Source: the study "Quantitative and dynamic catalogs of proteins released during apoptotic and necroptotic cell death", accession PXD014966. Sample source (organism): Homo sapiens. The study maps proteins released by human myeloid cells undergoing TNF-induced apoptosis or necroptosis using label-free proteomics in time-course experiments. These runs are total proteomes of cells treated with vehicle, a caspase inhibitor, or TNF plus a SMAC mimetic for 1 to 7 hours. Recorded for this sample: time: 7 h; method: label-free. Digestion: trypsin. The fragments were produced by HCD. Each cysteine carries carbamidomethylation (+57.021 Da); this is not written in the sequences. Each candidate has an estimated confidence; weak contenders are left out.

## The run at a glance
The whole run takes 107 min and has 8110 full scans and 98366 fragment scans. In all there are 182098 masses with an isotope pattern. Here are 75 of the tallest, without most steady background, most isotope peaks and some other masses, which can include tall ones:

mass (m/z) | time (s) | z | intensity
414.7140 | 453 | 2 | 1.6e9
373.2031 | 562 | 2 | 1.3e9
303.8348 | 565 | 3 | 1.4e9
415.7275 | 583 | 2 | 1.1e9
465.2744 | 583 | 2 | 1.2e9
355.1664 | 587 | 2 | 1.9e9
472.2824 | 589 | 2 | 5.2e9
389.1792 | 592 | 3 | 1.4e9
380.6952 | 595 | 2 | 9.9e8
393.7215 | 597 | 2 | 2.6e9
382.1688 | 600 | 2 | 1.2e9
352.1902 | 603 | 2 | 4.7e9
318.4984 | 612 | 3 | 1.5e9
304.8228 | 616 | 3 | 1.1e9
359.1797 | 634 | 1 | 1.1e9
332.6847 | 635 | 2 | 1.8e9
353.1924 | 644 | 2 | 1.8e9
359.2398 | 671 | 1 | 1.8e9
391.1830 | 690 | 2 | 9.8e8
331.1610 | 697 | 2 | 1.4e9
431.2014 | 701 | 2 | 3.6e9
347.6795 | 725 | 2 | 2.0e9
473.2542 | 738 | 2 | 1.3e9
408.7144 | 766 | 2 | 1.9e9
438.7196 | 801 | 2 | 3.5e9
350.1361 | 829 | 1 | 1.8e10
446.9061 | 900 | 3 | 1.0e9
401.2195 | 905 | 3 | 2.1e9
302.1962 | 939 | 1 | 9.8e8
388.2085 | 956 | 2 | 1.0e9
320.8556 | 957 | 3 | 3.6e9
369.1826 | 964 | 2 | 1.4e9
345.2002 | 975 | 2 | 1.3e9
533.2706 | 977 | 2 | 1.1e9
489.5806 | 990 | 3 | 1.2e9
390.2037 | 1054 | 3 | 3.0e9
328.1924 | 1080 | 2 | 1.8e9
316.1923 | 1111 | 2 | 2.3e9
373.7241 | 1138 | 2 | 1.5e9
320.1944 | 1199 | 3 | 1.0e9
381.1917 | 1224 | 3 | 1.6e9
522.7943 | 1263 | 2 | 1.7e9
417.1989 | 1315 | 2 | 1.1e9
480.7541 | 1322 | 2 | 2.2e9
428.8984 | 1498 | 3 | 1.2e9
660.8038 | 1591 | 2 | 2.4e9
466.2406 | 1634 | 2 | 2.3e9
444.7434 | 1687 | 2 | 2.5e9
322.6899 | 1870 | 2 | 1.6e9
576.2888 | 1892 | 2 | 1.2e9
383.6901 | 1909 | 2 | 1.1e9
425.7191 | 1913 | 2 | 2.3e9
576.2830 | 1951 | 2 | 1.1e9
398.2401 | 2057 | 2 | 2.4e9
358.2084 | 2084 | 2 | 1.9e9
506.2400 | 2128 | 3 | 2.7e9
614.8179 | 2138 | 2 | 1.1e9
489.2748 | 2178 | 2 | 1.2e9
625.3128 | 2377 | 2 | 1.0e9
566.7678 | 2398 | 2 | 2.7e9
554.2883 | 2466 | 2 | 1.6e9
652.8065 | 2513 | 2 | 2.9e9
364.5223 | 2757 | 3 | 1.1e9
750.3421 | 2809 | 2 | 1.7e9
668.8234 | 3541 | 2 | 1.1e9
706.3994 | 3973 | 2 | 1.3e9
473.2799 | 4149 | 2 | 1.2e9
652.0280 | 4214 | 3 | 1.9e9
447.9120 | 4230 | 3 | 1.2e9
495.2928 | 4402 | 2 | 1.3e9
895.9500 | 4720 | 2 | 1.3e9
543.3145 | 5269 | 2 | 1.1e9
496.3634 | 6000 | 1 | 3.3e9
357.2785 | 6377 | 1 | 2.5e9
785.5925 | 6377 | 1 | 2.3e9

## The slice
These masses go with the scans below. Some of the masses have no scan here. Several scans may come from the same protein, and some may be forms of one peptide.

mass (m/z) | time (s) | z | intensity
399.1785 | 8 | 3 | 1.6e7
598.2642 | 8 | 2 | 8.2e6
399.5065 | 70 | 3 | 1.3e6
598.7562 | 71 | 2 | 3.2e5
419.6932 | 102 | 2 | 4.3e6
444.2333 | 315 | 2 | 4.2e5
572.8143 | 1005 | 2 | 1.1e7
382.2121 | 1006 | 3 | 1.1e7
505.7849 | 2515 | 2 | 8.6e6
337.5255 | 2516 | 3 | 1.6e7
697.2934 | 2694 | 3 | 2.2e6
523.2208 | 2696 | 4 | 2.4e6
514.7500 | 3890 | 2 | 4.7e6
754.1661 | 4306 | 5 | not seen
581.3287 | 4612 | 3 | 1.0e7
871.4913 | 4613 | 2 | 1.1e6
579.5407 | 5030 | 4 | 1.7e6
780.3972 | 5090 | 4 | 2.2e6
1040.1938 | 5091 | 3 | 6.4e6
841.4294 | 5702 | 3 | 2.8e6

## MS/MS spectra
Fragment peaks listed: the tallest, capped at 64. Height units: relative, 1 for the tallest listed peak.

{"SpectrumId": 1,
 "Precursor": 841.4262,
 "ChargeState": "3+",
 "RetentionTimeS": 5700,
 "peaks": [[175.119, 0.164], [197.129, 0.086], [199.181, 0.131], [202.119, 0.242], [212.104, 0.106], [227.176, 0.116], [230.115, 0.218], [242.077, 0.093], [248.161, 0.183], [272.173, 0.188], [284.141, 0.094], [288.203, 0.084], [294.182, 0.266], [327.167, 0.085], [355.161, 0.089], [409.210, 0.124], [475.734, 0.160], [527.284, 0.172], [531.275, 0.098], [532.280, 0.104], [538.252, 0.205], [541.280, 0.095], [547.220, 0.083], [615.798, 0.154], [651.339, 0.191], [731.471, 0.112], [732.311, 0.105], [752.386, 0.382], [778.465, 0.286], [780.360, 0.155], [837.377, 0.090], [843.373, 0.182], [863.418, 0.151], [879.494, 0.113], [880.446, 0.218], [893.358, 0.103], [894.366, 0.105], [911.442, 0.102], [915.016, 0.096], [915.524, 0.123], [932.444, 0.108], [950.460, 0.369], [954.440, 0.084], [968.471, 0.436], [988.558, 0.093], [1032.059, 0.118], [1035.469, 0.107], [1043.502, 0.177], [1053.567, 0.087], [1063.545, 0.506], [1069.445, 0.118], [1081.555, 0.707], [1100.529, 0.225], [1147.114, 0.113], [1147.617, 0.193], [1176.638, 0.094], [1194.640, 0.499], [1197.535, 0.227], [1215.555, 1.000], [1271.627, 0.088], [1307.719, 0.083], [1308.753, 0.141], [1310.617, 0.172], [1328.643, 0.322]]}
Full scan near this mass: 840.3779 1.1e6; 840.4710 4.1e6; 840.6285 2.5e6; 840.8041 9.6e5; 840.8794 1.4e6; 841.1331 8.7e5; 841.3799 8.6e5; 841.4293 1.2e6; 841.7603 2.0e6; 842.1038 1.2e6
Putative peptide: IGLEEHTSTLLLN(+0.98)GYQTLEDFK
Posterior probability: 99%
Not ruled out: none found
Source protein: SAM and SH3 domain-containing protein 3 (SASH3, O75995)
Peak assignments: 199.181 int(LL-CO) | 202.119 int(QT-CO) | 212.104 int(QT-H2O) | 227.176 int(LL) | 230.115 int(QT) | 294.182 y2+ | 409.210 y3+ | 475.734 b9-H2O++ | 532.280 b10-H2O++ | 538.252 y4+ | 541.280 b10++ | 651.339 y5+ | 752.386 y6+ | 863.418 y7-NH3+ | 880.446 y7+ | 950.460 b9-H2O+ | 968.471 b9+ | 1043.502 y8+ | 1053.567 a10+ | 1063.545 b10-H2O+ | 1081.555 b10+ | 1100.529 y9+ | 1176.638 b11-H2O+ | 1194.640 b11+ | 1197.535 y10-H2O+ | 1215.555 y10+ | 1307.719 b12+ | 1310.617 y11-H2O+ | 1328.643 y11+

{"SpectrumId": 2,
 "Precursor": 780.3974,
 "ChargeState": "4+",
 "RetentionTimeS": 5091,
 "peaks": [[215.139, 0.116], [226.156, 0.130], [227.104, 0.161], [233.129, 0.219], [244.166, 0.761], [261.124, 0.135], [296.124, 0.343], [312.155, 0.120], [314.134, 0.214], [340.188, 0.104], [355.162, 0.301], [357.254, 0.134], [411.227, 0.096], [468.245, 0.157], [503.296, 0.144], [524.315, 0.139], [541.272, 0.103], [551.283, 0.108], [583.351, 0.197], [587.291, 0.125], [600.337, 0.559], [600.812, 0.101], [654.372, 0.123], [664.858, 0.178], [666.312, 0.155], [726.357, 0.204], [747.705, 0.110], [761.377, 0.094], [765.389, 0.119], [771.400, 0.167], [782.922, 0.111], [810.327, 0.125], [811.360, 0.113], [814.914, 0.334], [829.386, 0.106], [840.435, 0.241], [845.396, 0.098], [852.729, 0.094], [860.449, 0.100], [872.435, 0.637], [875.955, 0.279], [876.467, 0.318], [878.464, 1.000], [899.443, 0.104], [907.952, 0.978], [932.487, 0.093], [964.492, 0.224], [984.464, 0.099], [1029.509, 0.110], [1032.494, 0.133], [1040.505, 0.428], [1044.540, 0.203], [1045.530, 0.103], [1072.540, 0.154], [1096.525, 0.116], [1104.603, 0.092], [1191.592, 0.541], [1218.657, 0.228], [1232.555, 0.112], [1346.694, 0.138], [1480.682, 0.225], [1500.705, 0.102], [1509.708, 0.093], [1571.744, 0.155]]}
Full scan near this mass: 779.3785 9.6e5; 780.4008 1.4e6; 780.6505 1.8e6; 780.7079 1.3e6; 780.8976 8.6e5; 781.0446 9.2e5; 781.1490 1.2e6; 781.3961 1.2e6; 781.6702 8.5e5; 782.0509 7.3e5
Putative peptide: LPEQPVDVPSEIADSSM(+15.99)TRPQELPELPK
Posterior probability: 90%
Not ruled out: none found
Source protein: Protein SON (SON, P18583)
Peak assignments: 226.156 y2-H2O+ | 227.104 int(PE) | 244.166 y2+ | 296.124 int(PSE-H2O) | 312.155 int(PVD) | 314.134 int(PSE) | 340.188 b3+ | 355.162 int(PEQ) | 357.254 y3+ | 411.227 int(PVDV) | 468.245 b4+ | 551.283 int(PEQPV) | 583.351 y5+ | 654.372 y11++ | 666.312 int(PEQPVD) | 747.705 y20+++ | 761.377 b7-H2O+ | 771.400 y13++ | 782.922 y14-CH4SO++ | 814.914 y14++ | 840.435 y15-CH4SO++ | 860.449 b8-H2O+ | 872.435 y15++ | 875.955 y16-CH4SO++ | 878.464 b8+ | 899.443 y16-NH3++ | 907.952 y16++ | 964.492 y17++ | 1044.540 b10-H2O+ | 1045.530 b10-NH3+ | 1072.540 y19++ | 1191.592 b11+

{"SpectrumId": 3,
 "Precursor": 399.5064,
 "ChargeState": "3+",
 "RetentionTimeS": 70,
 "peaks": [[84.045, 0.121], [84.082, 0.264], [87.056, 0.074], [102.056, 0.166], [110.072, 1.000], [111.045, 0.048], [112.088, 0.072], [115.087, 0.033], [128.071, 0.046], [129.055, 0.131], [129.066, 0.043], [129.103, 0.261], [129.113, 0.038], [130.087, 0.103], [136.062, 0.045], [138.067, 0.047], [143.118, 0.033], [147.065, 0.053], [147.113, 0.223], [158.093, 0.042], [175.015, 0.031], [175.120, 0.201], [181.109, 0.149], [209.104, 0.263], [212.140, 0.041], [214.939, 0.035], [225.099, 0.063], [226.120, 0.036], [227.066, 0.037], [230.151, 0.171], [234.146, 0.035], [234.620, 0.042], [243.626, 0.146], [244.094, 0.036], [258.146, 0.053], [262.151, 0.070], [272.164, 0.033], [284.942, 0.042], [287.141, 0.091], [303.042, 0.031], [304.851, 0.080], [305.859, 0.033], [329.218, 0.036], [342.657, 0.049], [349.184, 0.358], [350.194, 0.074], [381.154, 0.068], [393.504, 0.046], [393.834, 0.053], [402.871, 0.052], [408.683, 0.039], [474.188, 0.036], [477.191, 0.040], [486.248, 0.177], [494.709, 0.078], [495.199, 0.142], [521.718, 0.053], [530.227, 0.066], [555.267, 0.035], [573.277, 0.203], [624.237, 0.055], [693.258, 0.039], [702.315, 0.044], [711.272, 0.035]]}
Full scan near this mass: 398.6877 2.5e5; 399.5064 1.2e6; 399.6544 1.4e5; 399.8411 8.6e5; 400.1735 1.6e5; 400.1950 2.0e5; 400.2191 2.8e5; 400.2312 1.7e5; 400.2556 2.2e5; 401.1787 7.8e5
Putative peptide: HAGN(+0.98)NESHSSR
Posterior probability: 95%
Not ruled out: none found
Source protein: Phosphatidylserine synthase 1 (PTDSS1, P48651)
Peak assignments: 84.045 imm E-H2O | 87.056 imm N | 102.056 imm E | 110.072 imm H | 112.088 imm R-NH3 | 129.066 int(AG) | 129.113 imm R | 158.093 y1-NH3+ | 175.120 y1+ | 181.109 a2+ | 209.104 b2+ | 225.099 int(SH) | 234.620 y4-H2O++ | 243.626 y4++ | 244.094 int(NE) | 262.151 y2+ | 287.141 y5++ | 342.657 y6-H2O++ | 349.184 y3+ | 381.154 b4+ | 393.504 p-H2O+++ | 393.834 p-NH3+++ | 408.683 y7++ | 477.191 b5-H2O+ | 486.248 y4+ | 494.709 y9++ | 495.199 b5+ | 521.718 y10-NH3++ | 530.227 y10++ | 555.267 y5-H2O+ | 573.277 y5+ | 624.237 b6+ | 693.258 b7-H2O+ | 702.315 y6+ | 711.272 b7+

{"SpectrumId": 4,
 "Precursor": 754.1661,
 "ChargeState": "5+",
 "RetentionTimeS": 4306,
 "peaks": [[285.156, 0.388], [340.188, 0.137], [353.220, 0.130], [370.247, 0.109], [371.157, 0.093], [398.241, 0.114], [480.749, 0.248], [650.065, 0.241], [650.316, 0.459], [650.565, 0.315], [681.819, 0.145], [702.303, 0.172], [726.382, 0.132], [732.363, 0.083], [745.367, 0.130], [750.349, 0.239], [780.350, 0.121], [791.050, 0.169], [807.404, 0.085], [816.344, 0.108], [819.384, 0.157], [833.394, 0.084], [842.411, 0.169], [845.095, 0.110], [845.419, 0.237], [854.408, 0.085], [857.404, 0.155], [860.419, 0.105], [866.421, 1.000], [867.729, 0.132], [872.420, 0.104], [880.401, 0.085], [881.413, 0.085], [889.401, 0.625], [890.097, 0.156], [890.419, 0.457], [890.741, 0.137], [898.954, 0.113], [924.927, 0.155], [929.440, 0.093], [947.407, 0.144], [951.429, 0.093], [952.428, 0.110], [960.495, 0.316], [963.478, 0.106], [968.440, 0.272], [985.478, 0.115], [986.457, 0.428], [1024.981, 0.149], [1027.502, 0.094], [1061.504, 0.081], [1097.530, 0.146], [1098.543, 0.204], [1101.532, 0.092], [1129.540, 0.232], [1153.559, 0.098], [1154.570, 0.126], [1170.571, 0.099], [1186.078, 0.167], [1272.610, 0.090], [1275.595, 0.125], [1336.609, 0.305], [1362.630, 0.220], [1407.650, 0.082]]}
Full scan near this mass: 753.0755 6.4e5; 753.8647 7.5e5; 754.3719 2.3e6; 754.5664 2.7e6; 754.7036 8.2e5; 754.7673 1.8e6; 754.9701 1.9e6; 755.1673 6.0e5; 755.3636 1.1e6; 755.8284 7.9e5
Putative peptide: GINLSSGDQNLAPEIGM(+15.99)QEIALHSGEEPHAEEHLK
Posterior probability: 99%
Not ruled out: none found
Source protein: Protein SON (SON, P18583)
Peak assignments: 285.156 b3+ | 340.188 int(PEI) | 370.247 a4+ | 398.241 b4+ | 480.749 y8++ | 681.819 y12++ | 726.382 y6+ | 750.349 y13++ | 791.050 y21+++ | 842.411 y15++ | 845.419 y7-H2O+ | 854.408 b9-H2O+ | 866.421 y23+++ | 872.420 b9+ | 890.097 y24+++ | 898.954 y16++ | 960.495 y8+ | 963.478 y17++ | 968.440 b10-H2O+ | 986.457 b10+ | 1027.502 y18++ | 1097.530 y20-CH4SO++ | 1129.540 y20++ | 1153.559 b12-NH3+ | 1154.570 b12-NH3+ 13C | 1170.571 b12+ | 1186.078 y21++ | 1275.595 y11+ | 1362.630 y12+

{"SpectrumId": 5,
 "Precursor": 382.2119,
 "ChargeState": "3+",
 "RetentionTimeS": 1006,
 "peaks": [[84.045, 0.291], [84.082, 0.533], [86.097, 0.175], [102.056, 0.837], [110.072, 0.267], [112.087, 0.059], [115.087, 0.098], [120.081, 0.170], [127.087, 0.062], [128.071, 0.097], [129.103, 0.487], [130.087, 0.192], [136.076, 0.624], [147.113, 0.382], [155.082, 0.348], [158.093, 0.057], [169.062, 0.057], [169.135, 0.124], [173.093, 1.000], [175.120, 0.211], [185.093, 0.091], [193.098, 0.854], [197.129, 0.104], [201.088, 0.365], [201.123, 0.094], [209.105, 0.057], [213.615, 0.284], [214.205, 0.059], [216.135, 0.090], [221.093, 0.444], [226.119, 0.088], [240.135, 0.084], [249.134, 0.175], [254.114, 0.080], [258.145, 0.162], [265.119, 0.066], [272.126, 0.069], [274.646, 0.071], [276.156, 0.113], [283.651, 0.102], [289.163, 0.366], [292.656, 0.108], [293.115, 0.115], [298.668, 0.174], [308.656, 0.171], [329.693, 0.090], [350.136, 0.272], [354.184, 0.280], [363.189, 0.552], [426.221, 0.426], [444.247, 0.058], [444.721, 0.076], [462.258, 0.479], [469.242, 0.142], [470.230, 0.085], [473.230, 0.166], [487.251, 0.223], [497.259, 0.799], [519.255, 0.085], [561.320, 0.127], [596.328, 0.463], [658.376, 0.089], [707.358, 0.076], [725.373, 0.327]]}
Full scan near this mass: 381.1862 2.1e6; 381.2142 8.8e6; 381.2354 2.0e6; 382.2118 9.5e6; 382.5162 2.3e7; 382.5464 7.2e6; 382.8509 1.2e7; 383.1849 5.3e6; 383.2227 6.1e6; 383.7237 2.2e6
Putative peptide: SKPSSPVVSEK
Posterior probability: 99%
Not ruled out: none found
Source protein: SAM and SH3 domain-containing protein 3 (SASH3, O75995)
Peak assignments: 84.045 imm E-H2O | 84.082 imm K-NH3 | 102.056 imm E | 129.103 y1-H2O+ | 130.087 y1-NH3+ | 147.113 y1+ | 173.093 y3-H2O++ | 216.135 b2+ | 254.114 int(PSS-H2O) | 258.145 y2-H2O+ | 272.126 int(PSS) | 276.156 y2+ | 283.651 b6-H2O++ | 292.656 b6++ | 329.693 y6++ | 363.189 y3+ | 444.247 y4-H2O+ | 462.258 y4+ | 469.242 b5-H2O+ | 470.230 b5-NH3+ | 487.251 b5+ | 658.376 y6+
Further peaks fit a co-eluting peptide: AEGYEVAHGGR, charge 3, m/z 382.52; its peaks: 175.120 y1+ | 201.088 b2+ | 289.163 y3+ | 426.221 y4+ | 497.259 y5+ | 596.328 y6+ | 725.373 y7+

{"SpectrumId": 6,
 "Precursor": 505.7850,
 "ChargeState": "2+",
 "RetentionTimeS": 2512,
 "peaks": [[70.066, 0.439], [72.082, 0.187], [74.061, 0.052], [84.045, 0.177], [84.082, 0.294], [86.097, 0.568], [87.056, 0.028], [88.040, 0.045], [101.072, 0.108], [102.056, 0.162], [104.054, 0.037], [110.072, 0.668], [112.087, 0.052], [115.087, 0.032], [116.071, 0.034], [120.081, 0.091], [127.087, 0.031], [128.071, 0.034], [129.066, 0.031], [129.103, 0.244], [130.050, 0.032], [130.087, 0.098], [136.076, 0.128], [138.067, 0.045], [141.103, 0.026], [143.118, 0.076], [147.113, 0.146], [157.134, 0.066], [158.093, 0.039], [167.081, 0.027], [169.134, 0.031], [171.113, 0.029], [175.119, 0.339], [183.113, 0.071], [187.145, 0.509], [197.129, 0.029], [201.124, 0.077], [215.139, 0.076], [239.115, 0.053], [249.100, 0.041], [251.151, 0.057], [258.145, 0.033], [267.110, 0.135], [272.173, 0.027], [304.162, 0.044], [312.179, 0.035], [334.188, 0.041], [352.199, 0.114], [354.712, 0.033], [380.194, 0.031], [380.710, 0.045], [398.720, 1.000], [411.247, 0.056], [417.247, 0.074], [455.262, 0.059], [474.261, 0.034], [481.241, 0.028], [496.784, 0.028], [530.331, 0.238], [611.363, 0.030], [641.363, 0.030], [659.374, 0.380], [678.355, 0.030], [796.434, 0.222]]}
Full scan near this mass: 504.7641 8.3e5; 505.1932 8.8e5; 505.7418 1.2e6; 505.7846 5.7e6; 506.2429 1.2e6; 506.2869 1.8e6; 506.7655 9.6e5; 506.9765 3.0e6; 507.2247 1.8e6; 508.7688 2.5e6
Putative peptide: TLHELLER
Posterior probability: 99%
Not ruled out: none found
Source protein: SAM and SH3 domain-containing protein 3 (SASH3, O75995)
Peak assignments: 74.061 a1+ | 84.045 imm E-H2O | 86.097 imm L/I | 102.056 imm E | 110.072 imm H | 112.087 imm R-NH3 | 158.093 y1-NH3+ | 175.119 y1+ | 187.145 a2+ | 197.129 b2-H2O+ | 215.139 b2+ | 239.115 int(HE-CO) | 249.100 int(HE-H2O) | 251.151 int(LH) | 267.110 int(HE) | 304.162 y2+ | 334.188 b3-H2O+ | 352.199 b3+ | 380.194 int(LHE) | 398.720 y6++ | 417.247 y3+ | 455.262 y7++ | 481.241 b4+ | 496.784 p-H2O++ | 530.331 y4+ | 641.363 y5-H2O+ | 659.374 y5+ | 796.434 y6+

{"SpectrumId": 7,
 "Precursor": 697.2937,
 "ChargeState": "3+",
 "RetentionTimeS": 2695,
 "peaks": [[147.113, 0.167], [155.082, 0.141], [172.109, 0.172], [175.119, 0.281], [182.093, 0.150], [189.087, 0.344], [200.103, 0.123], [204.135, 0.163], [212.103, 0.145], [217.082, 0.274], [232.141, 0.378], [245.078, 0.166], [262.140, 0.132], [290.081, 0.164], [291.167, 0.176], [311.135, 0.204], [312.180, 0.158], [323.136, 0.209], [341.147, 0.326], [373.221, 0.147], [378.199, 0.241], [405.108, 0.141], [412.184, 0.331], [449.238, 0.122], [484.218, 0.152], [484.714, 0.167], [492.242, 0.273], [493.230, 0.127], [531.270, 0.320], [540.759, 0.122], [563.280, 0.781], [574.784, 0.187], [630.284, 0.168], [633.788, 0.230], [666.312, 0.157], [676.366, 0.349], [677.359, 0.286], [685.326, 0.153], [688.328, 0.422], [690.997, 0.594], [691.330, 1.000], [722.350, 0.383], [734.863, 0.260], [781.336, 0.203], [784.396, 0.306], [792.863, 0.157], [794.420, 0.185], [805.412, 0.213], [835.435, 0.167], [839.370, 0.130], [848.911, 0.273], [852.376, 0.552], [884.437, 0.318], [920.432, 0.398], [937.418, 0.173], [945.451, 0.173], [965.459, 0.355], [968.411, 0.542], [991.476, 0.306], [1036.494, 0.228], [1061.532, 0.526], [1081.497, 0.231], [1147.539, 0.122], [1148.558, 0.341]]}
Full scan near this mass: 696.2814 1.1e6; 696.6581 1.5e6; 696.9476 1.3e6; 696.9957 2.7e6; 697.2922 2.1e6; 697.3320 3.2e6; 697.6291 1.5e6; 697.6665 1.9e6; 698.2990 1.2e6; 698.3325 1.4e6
Putative peptide: SECEDGTYSPEISWHHR
Posterior probability: 99%
Not ruled out: none found
Source protein: Phosphatidylserine synthase 1 (PTDSS1, P48651)
Peak assignments: 175.119 y1+ | 189.087 a2+ | 217.082 b2+ | 312.180 y2+ | 405.108 int(CED) | 449.238 y3+ | 531.270 y8++ | 574.784 y9++ | 722.350 y5+ | 792.863 y13++ | 835.435 y6+ | 1061.532 y8+ | 1148.558 y9+

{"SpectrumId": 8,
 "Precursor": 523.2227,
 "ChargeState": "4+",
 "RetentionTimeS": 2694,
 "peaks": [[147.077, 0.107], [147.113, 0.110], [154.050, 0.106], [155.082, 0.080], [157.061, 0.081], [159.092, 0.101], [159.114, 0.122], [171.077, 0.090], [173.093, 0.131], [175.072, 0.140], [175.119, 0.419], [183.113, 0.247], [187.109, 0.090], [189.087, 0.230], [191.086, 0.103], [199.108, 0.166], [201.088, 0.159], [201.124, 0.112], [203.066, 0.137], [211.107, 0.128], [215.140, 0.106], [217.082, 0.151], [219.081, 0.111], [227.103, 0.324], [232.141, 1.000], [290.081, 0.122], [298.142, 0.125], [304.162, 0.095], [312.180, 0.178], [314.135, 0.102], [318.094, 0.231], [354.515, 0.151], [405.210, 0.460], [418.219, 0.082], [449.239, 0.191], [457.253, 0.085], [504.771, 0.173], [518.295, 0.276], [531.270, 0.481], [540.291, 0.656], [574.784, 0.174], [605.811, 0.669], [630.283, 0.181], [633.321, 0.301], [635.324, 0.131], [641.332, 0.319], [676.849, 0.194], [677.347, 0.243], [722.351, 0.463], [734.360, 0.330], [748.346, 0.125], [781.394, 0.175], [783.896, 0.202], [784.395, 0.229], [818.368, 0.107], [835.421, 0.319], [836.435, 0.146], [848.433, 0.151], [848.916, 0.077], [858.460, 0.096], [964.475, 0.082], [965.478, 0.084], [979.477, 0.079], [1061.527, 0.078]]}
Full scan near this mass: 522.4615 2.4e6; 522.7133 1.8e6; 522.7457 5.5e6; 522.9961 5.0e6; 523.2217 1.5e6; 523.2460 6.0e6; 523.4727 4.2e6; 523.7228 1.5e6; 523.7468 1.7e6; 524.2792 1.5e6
Same neutral mass as scan 7, in a different charge state and at about the same time. The peaks in common include that scan's y1+, y2+, y3+, y5+, y6+, y8+, y8++ and y9++.
Putative peptide: SECEDGTYSPEISWHHR
Posterior probability: 99%
Not ruled out: none found
Source protein: Phosphatidylserine synthase 1 (PTDSS1, P48651)
Peak assignments: 159.092 imm W | 175.119 y1+ | 189.087 a2+ | 217.082 b2+ | 312.180 y2+ | 314.135 int(SPE) | 354.515 y8+++ | 418.219 y6++ | 449.239 y3+ | 531.270 y8++ | 574.784 y9++ | 635.324 y4+ | 722.351 y5+ | 835.421 y6+ | 964.475 y7+ | 965.478 y7+ 13C | 1061.527 y8+

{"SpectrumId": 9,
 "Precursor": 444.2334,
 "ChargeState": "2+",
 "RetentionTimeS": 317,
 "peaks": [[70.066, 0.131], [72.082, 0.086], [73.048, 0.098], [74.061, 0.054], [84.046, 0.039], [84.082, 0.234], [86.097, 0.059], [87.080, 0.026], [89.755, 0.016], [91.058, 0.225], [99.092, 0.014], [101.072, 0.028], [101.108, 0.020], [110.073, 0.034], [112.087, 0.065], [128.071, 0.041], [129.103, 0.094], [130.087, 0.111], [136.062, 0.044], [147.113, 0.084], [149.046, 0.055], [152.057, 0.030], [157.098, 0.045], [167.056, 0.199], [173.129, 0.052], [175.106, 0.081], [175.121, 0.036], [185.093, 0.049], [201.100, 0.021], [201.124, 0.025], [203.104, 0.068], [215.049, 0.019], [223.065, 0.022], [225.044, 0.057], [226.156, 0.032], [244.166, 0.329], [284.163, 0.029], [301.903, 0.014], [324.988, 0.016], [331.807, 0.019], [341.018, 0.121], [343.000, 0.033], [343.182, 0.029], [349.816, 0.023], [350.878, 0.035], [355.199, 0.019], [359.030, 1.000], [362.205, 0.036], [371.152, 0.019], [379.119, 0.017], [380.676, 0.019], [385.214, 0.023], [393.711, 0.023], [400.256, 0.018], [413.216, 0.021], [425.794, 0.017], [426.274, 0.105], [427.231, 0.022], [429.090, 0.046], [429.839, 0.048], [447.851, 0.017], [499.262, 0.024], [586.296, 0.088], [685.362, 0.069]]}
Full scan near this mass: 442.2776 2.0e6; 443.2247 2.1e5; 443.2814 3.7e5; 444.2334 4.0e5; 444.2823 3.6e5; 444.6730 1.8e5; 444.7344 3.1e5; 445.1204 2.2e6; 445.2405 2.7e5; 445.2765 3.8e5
Putative peptide: TTVSHNTK
Posterior probability: 99%
Not ruled out: none found
Source protein: NADH-cytochrome b5 reductase 1 (CYB5R1, Q9UHQ9)
Peak assignments: 72.082 imm V | 74.061 a1+ | 84.082 imm K-NH3 | 101.108 imm K | 110.073 imm H | 129.103 y1-H2O+ | 130.087 y1-NH3+ | 147.113 y1+ | 175.106 a2+ | 185.093 b2-H2O+ | 203.104 b2+ | 284.163 b3-H2O+ | 343.182 y6++ | 362.205 y3+ | 393.711 y7++ | 499.262 y4+ | 586.296 y5+ | 685.362 y6+

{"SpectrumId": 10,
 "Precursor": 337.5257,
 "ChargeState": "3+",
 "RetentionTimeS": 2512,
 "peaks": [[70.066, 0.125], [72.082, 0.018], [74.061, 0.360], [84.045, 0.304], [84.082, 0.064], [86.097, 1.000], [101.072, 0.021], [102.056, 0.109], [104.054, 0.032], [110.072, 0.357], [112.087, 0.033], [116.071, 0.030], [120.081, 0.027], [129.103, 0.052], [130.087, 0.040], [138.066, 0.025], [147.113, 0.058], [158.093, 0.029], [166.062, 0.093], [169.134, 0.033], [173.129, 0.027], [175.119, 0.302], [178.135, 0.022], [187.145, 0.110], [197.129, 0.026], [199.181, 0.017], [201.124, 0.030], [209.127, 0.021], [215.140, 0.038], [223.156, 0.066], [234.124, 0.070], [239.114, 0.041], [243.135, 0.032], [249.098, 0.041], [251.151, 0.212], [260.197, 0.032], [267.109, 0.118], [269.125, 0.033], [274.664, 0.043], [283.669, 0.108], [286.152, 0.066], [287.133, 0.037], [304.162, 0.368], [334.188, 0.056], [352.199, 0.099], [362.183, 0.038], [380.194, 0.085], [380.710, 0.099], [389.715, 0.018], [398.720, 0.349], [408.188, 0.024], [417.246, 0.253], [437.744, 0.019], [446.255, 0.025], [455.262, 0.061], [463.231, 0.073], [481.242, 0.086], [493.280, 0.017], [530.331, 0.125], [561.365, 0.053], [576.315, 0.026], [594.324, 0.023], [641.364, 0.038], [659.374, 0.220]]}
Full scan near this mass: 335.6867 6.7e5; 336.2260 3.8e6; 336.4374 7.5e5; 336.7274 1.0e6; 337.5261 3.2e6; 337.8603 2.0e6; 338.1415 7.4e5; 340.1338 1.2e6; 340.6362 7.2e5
Same neutral mass as scan 6, at another charge and at about the same time. The peaks in common include that scan's b4+, y1+, y2+, y3+, y4+, y5+, y6++ and y7++.
Putative peptide: TLHELLER
Posterior probability: 99%
Not ruled out: none found
Source protein: SAM and SH3 domain-containing protein 3 (SASH3, O75995)
Peak assignments: 74.061 a1+ | 84.045 imm E-H2O | 86.097 imm L/I | 102.056 imm E | 110.072 imm H | 112.087 imm R-NH3 | 158.093 y1-NH3+ | 175.119 y1+ | 187.145 a2+ | 197.129 b2-H2O+ | 209.127 y3++ | 215.140 b2+ | 223.156 int(LH-CO) | 239.114 int(HE-CO) | 243.135 int(EL) | 249.098 int(HE-H2O) | 251.151 int(LH) | 267.109 int(HE) | 286.152 y2-H2O+ | 287.133 y2-NH3+ | 304.162 y2+ | 334.188 b3-H2O+ | 352.199 b3+ | 362.183 int(LHE-H2O) | 380.194 int(LHE) | 389.715 y6-H2O++ | 398.720 y6++ | 417.246 y3+ | 446.255 y7-H2O++ | 455.262 y7++ | 463.231 b4-H2O+ | 481.242 b4+ | 493.280 int(LHEL) | 530.331 y4+ | 576.315 b5-H2O+ | 594.324 b5+ | 641.364 y5-H2O+ | 659.374 y5+

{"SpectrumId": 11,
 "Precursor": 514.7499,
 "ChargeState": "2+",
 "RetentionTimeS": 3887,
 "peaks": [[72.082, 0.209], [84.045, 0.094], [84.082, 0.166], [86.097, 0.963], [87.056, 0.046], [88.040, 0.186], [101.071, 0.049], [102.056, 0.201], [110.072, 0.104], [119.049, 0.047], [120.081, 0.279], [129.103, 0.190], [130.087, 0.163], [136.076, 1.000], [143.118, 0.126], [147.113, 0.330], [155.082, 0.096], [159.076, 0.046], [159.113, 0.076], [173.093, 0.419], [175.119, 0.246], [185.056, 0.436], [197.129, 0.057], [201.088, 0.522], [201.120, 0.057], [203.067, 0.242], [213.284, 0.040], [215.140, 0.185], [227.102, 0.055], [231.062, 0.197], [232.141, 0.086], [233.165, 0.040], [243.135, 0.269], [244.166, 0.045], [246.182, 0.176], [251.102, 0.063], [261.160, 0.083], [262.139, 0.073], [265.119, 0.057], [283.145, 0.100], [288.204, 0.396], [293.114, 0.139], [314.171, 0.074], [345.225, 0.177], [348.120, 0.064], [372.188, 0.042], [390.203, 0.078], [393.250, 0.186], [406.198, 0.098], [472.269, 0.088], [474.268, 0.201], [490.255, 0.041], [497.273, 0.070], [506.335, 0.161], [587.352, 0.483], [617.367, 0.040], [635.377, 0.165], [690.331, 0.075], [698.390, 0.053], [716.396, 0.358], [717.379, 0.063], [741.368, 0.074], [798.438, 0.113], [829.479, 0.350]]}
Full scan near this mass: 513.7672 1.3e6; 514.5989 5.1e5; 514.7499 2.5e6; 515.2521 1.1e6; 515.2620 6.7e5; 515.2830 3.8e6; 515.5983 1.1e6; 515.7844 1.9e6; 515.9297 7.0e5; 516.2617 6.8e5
Putative peptide: DDYEIFVK
Posterior probability: 99%
Not ruled out: none found
Source protein: Protein SON (SON, P18583)
Peak assignments: 72.082 imm V | 84.045 imm E-H2O | 84.082 imm K-NH3 | 86.097 imm L/I | 88.040 a1+ | 102.056 imm E | 120.081 imm F | 129.103 y1-H2O+ | 130.087 y1-NH3+ | 136.076 imm Y | 147.113 y1+ | 203.067 a2+ | 231.062 b2+ | 246.182 y2+ | 390.203 int(EIF) | 393.250 y3+ | 406.198 int(YEI) | 506.335 y4+ | 617.367 y5-H2O+ | 635.377 y5+ | 798.438 y6+
Further peaks fit a co-eluting peptide: AELELELGR, charge 2, m/z 515.28; its peaks: 175.119 y1+ | 201.088 b2+ | 232.141 y2+ | 314.171 b3+ | 345.225 y3+ | 474.268 y4+ | 587.352 y5+ | 716.396 y6+ | 829.479 y7+

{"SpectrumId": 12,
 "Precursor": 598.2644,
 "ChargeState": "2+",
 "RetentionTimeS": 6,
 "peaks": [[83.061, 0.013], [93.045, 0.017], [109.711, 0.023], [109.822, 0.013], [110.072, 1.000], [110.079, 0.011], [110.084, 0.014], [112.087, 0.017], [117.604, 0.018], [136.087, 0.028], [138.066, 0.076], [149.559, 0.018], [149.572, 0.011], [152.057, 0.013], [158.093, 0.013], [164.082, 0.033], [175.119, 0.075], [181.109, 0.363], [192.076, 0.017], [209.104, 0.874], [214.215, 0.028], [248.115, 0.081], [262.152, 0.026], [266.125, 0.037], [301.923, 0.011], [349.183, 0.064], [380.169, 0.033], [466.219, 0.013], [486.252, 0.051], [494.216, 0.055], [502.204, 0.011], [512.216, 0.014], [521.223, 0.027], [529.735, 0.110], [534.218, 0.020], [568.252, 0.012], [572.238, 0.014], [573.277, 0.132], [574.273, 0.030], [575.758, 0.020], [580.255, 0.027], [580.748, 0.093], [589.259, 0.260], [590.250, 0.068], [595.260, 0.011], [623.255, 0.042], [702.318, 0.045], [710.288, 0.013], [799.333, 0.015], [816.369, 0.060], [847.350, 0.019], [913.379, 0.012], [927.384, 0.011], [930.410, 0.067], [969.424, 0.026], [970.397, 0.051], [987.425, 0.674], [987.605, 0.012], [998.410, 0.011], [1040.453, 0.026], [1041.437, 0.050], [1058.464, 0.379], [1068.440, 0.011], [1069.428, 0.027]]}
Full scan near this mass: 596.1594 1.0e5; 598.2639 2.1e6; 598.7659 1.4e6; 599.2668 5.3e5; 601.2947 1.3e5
Relative to scan 3, the neutral mass is about 0.98 Da lighter. The peaks in common include that scan's b2+, y1+, y2+, y3+, y5+ and y6+. Shifted by that mass, divided by the ion's charge: scan 3's b4+ to 380.169, b5+ to 494.216, b6+ to 623.255, b7+ to 710.288, y10++ to 529.735.
Putative peptide: HAGNNESHSSR
Posterior probability: 99%
Not ruled out: none found
Source protein: Phosphatidylserine synthase 1 (PTDSS1, P48651)
Peak assignments: 110.072 imm H | 112.087 imm R-NH3 | 158.093 y1-NH3+ | 175.119 y1+ | 181.109 a2+ | 209.104 b2+ | 248.115 b3-H2O+ | 262.152 y2+ | 266.125 b3+ | 349.183 y3+ | 380.169 b4+ | 466.219 a5+ | 494.216 b5+ | 502.204 b10-H2O++ | 521.223 y10-NH3++ | 529.735 y10++ | 573.277 y5+ | 589.259 p-H2O++ | 595.260 a6+ | 623.255 b6+ | 702.318 y6+ | 710.288 b7+ | 799.333 y7-NH3+ | 816.369 y7+ | 847.350 b8+ | 913.379 y8-NH3+ | 930.410 y8+ | 969.424 y9-H2O+ | 970.397 y9-NH3+ | 987.425 y9+ | 1040.453 y10-H2O+ | 1041.437 y10-NH3+ | 1058.464 y10+

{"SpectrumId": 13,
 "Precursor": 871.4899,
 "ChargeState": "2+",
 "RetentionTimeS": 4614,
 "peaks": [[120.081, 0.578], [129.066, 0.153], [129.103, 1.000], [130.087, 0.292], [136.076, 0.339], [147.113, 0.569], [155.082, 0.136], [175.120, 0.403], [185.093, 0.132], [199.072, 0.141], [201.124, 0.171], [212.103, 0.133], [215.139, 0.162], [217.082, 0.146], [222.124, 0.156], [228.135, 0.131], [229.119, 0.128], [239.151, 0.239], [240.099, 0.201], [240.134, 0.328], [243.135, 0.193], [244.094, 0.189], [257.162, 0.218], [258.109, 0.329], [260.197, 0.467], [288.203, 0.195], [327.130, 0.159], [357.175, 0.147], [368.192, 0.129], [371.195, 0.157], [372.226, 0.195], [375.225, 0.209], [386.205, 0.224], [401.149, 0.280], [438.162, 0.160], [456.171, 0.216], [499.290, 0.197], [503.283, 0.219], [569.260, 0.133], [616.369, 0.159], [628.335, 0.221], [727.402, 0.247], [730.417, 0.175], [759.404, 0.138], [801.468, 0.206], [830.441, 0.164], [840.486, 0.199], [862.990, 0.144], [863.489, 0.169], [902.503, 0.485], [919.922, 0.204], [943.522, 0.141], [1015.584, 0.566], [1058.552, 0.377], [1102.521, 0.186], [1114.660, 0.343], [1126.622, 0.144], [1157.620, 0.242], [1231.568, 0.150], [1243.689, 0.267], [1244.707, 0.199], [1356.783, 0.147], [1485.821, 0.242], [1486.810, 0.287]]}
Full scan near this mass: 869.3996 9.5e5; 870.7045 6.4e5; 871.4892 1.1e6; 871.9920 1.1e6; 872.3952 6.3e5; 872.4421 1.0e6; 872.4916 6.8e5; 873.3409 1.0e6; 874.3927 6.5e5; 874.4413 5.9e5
Putative peptide: KQELEVLTANIQDLK
Posterior probability: 99%
Not ruled out: none found
Source protein: Kinetochore protein Spc25 (SPC25, Q9HBM1)
Peak assignments: 129.103 y1-H2O+ | 130.087 y1-NH3+ | 147.113 y1+ | 201.124 int(EV-CO) | 215.139 int(LT) | 228.135 int(NI) | 229.119 int(EV) | 239.151 b2-H2O+ | 240.099 int(QE-H2O) | 240.134 b2-NH3+ | 243.135 int(EL) | 244.094 int(QD) | 257.162 b2+ | 258.109 int(QE) | 260.197 y2+ | 368.192 b3-H2O+ | 371.195 int(QEL) | 375.225 y3+ | 386.205 b3+ | 499.290 b4+ | 503.283 y4+ | 616.369 y5+ | 628.335 b5+ | 727.402 b6+ | 730.417 y6+ | 840.486 b7+ | 902.503 y8+ | 1015.584 y9+ | 1114.660 y10+ | 1126.622 b10+ | 1243.689 y11+ | 1356.783 y12+ | 1485.821 y13+

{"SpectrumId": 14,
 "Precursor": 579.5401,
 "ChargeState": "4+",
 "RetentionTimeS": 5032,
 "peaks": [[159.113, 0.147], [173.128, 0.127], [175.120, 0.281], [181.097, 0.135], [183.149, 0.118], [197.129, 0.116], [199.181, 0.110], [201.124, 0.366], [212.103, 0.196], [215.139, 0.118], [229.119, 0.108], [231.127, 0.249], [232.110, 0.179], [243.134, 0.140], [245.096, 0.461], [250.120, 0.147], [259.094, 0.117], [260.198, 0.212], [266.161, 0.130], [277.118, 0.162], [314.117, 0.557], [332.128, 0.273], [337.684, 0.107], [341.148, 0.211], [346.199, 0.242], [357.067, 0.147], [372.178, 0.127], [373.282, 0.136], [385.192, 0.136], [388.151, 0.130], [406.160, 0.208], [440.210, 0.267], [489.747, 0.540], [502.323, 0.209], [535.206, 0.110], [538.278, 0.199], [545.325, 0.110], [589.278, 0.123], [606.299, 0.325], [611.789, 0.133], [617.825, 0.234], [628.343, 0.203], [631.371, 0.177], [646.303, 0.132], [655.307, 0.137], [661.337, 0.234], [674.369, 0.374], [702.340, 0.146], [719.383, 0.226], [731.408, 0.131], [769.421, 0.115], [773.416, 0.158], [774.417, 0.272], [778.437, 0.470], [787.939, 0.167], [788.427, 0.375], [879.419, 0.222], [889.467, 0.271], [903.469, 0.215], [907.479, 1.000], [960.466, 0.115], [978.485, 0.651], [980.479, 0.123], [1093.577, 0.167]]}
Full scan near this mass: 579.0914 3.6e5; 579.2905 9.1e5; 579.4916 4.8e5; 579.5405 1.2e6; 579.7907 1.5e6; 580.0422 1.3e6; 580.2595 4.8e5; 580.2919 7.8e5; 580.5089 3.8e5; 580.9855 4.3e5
Putative peptide: KHPNEICVPM(+15.99)SVEFEELLK
Posterior probability: 99%
Not ruled out: none found
Source protein: Splicing factor 3A subunit 3 (SF3A3, Q12874)
Peak assignments: 197.129 int(VP) | 201.124 int(VE-CO) | 212.103 int(PN) | 215.139 int(EI-CO) | 229.119 int(VE) | 243.134 int(EI) | 245.096 int(PM(+15.99)) | 259.094 int(EE) | 260.198 y2+ | 266.161 b2+ | 277.118 int(EF) | 314.117 int(PM(+15.99)S-H2O) | 332.128 int(PM(+15.99)S) | 341.148 int(PNE) | 372.178 int(EEL) | 373.282 y3+ | 388.151 int(EFE-H2O) | 406.160 int(EFE) | 440.210 b7++ | 489.747 b8++ | 502.323 y4+ | 535.206 int(EFEE) | 538.278 b9++ | 589.278 b5-NH3+ | 606.299 b5+ | 611.789 b10++ | 631.371 y5+ | 646.303 b11-H2O++ | 655.307 b11++ | 719.383 b6+ | 778.437 y6+ | 879.419 b7+ | 889.467 y7-H2O+ | 907.479 y7+ | 960.466 b8-H2O+ | 978.485 b8+ | 1093.577 y9+

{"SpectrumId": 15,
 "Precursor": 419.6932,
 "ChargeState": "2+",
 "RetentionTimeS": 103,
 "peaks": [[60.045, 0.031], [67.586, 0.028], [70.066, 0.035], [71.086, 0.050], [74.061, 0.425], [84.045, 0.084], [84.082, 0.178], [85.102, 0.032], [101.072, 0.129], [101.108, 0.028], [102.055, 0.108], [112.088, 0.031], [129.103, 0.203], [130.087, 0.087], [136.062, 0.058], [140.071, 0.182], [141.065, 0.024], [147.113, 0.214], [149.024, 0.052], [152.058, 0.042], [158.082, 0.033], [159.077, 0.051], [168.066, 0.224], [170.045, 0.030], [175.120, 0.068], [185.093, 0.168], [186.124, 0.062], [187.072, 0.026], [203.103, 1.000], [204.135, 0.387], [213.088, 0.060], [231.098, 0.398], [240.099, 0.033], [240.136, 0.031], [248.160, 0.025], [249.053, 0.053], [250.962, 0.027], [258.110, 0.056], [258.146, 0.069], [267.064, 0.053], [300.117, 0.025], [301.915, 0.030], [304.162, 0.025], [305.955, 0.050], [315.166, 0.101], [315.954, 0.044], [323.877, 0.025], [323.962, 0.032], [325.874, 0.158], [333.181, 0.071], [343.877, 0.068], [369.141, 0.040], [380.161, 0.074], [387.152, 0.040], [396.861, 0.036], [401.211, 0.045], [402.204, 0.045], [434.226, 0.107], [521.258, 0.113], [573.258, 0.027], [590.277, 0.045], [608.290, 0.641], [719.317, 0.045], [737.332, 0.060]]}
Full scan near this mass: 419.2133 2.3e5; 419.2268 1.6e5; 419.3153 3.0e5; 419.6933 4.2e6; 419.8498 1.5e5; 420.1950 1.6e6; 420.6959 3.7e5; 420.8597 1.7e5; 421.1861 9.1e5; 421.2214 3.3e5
Putative peptide: TESSTEGK
Posterior probability: 99%
Not ruled out: none found
Source protein: Matrin-3 (MATR3, P43243)
Peak assignments: 60.045 imm S | 74.061 a1+ | 84.045 imm E-H2O | 84.082 imm K-NH3 | 101.108 imm K | 102.055 imm E | 129.103 y1-H2O+ | 130.087 y1-NH3+ | 147.113 y1+ | 159.077 int(EG-CO) | 186.124 y2-H2O+ | 187.072 int(EG) | 203.103 a2+ | 204.135 y2+ | 213.088 b2-H2O+ | 231.098 b2+ | 300.117 b3-H2O+ | 315.166 y3-H2O+ | 333.181 y3+ | 387.152 b4-H2O+ | 434.226 y4+ | 521.258 y5+ | 590.277 y6-H2O+ | 608.290 y6+ | 719.317 y7-H2O+ | 737.332 y7+

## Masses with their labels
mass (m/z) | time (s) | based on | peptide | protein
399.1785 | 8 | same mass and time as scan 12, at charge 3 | HAGNNESHSSR | PTDSS1
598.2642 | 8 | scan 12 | HAGNNESHSSR | PTDSS1
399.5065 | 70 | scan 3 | HAGN(+0.98)NESHSSR | PTDSS1
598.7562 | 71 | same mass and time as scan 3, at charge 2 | HAGN(+0.98)NESHSSR | PTDSS1
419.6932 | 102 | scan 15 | TESSTEGK | MATR3
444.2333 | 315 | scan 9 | TTVSHNTK | CYB5R1
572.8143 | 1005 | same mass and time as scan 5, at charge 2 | SKPSSPVVSEK | SASH3
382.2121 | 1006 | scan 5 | SKPSSPVVSEK | SASH3
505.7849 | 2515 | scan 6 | TLHELLER | SASH3
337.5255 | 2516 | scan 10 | TLHELLER | SASH3
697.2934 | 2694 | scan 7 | SECEDGTYSPEISWHHR | PTDSS1
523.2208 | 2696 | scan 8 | SECEDGTYSPEISWHHR | PTDSS1
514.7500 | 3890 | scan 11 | DDYEIFVK | SON
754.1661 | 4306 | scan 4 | GINLSSGDQNLAPEIGM(+15.99)QEIALHSGEEPHAEEHLK | SON
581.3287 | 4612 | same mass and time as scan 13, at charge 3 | KQELEVLTANIQDLK | SPC25
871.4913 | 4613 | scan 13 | KQELEVLTANIQDLK | SPC25
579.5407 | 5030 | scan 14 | KHPNEICVPM(+15.99)SVEFEELLK | SF3A3
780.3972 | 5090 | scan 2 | LPEQPVDVPSEIADSSM(+15.99)TRPQELPELPK | SON
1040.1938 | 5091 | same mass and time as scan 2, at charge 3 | LPEQPVDVPSEIADSSM(+15.99)TRPQELPELPK | SON
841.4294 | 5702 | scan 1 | IGLEEHTSTLLLN(+0.98)GYQTLEDFK | SASH3

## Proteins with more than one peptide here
- Scans 1, 5, 6 and 10: 3 peptides of SAM and SH3 domain-containing protein 3 (SASH3, O75995). These scans cover residues 34-44 and 256-285 of its 380 residues.
- Scans 2, 4 and 11: 3 peptides of Protein SON (SON, P18583). These scans cover residues 339-366, 1486-1520 and 1788-1795 of its 2426 residues.
- Scans 3, 7, 8 and 12: 2 peptides of Phosphatidylserine synthase 1 (PTDSS1, P48651). These scans cover residues 417-433 and 446-456 of its 473 residues.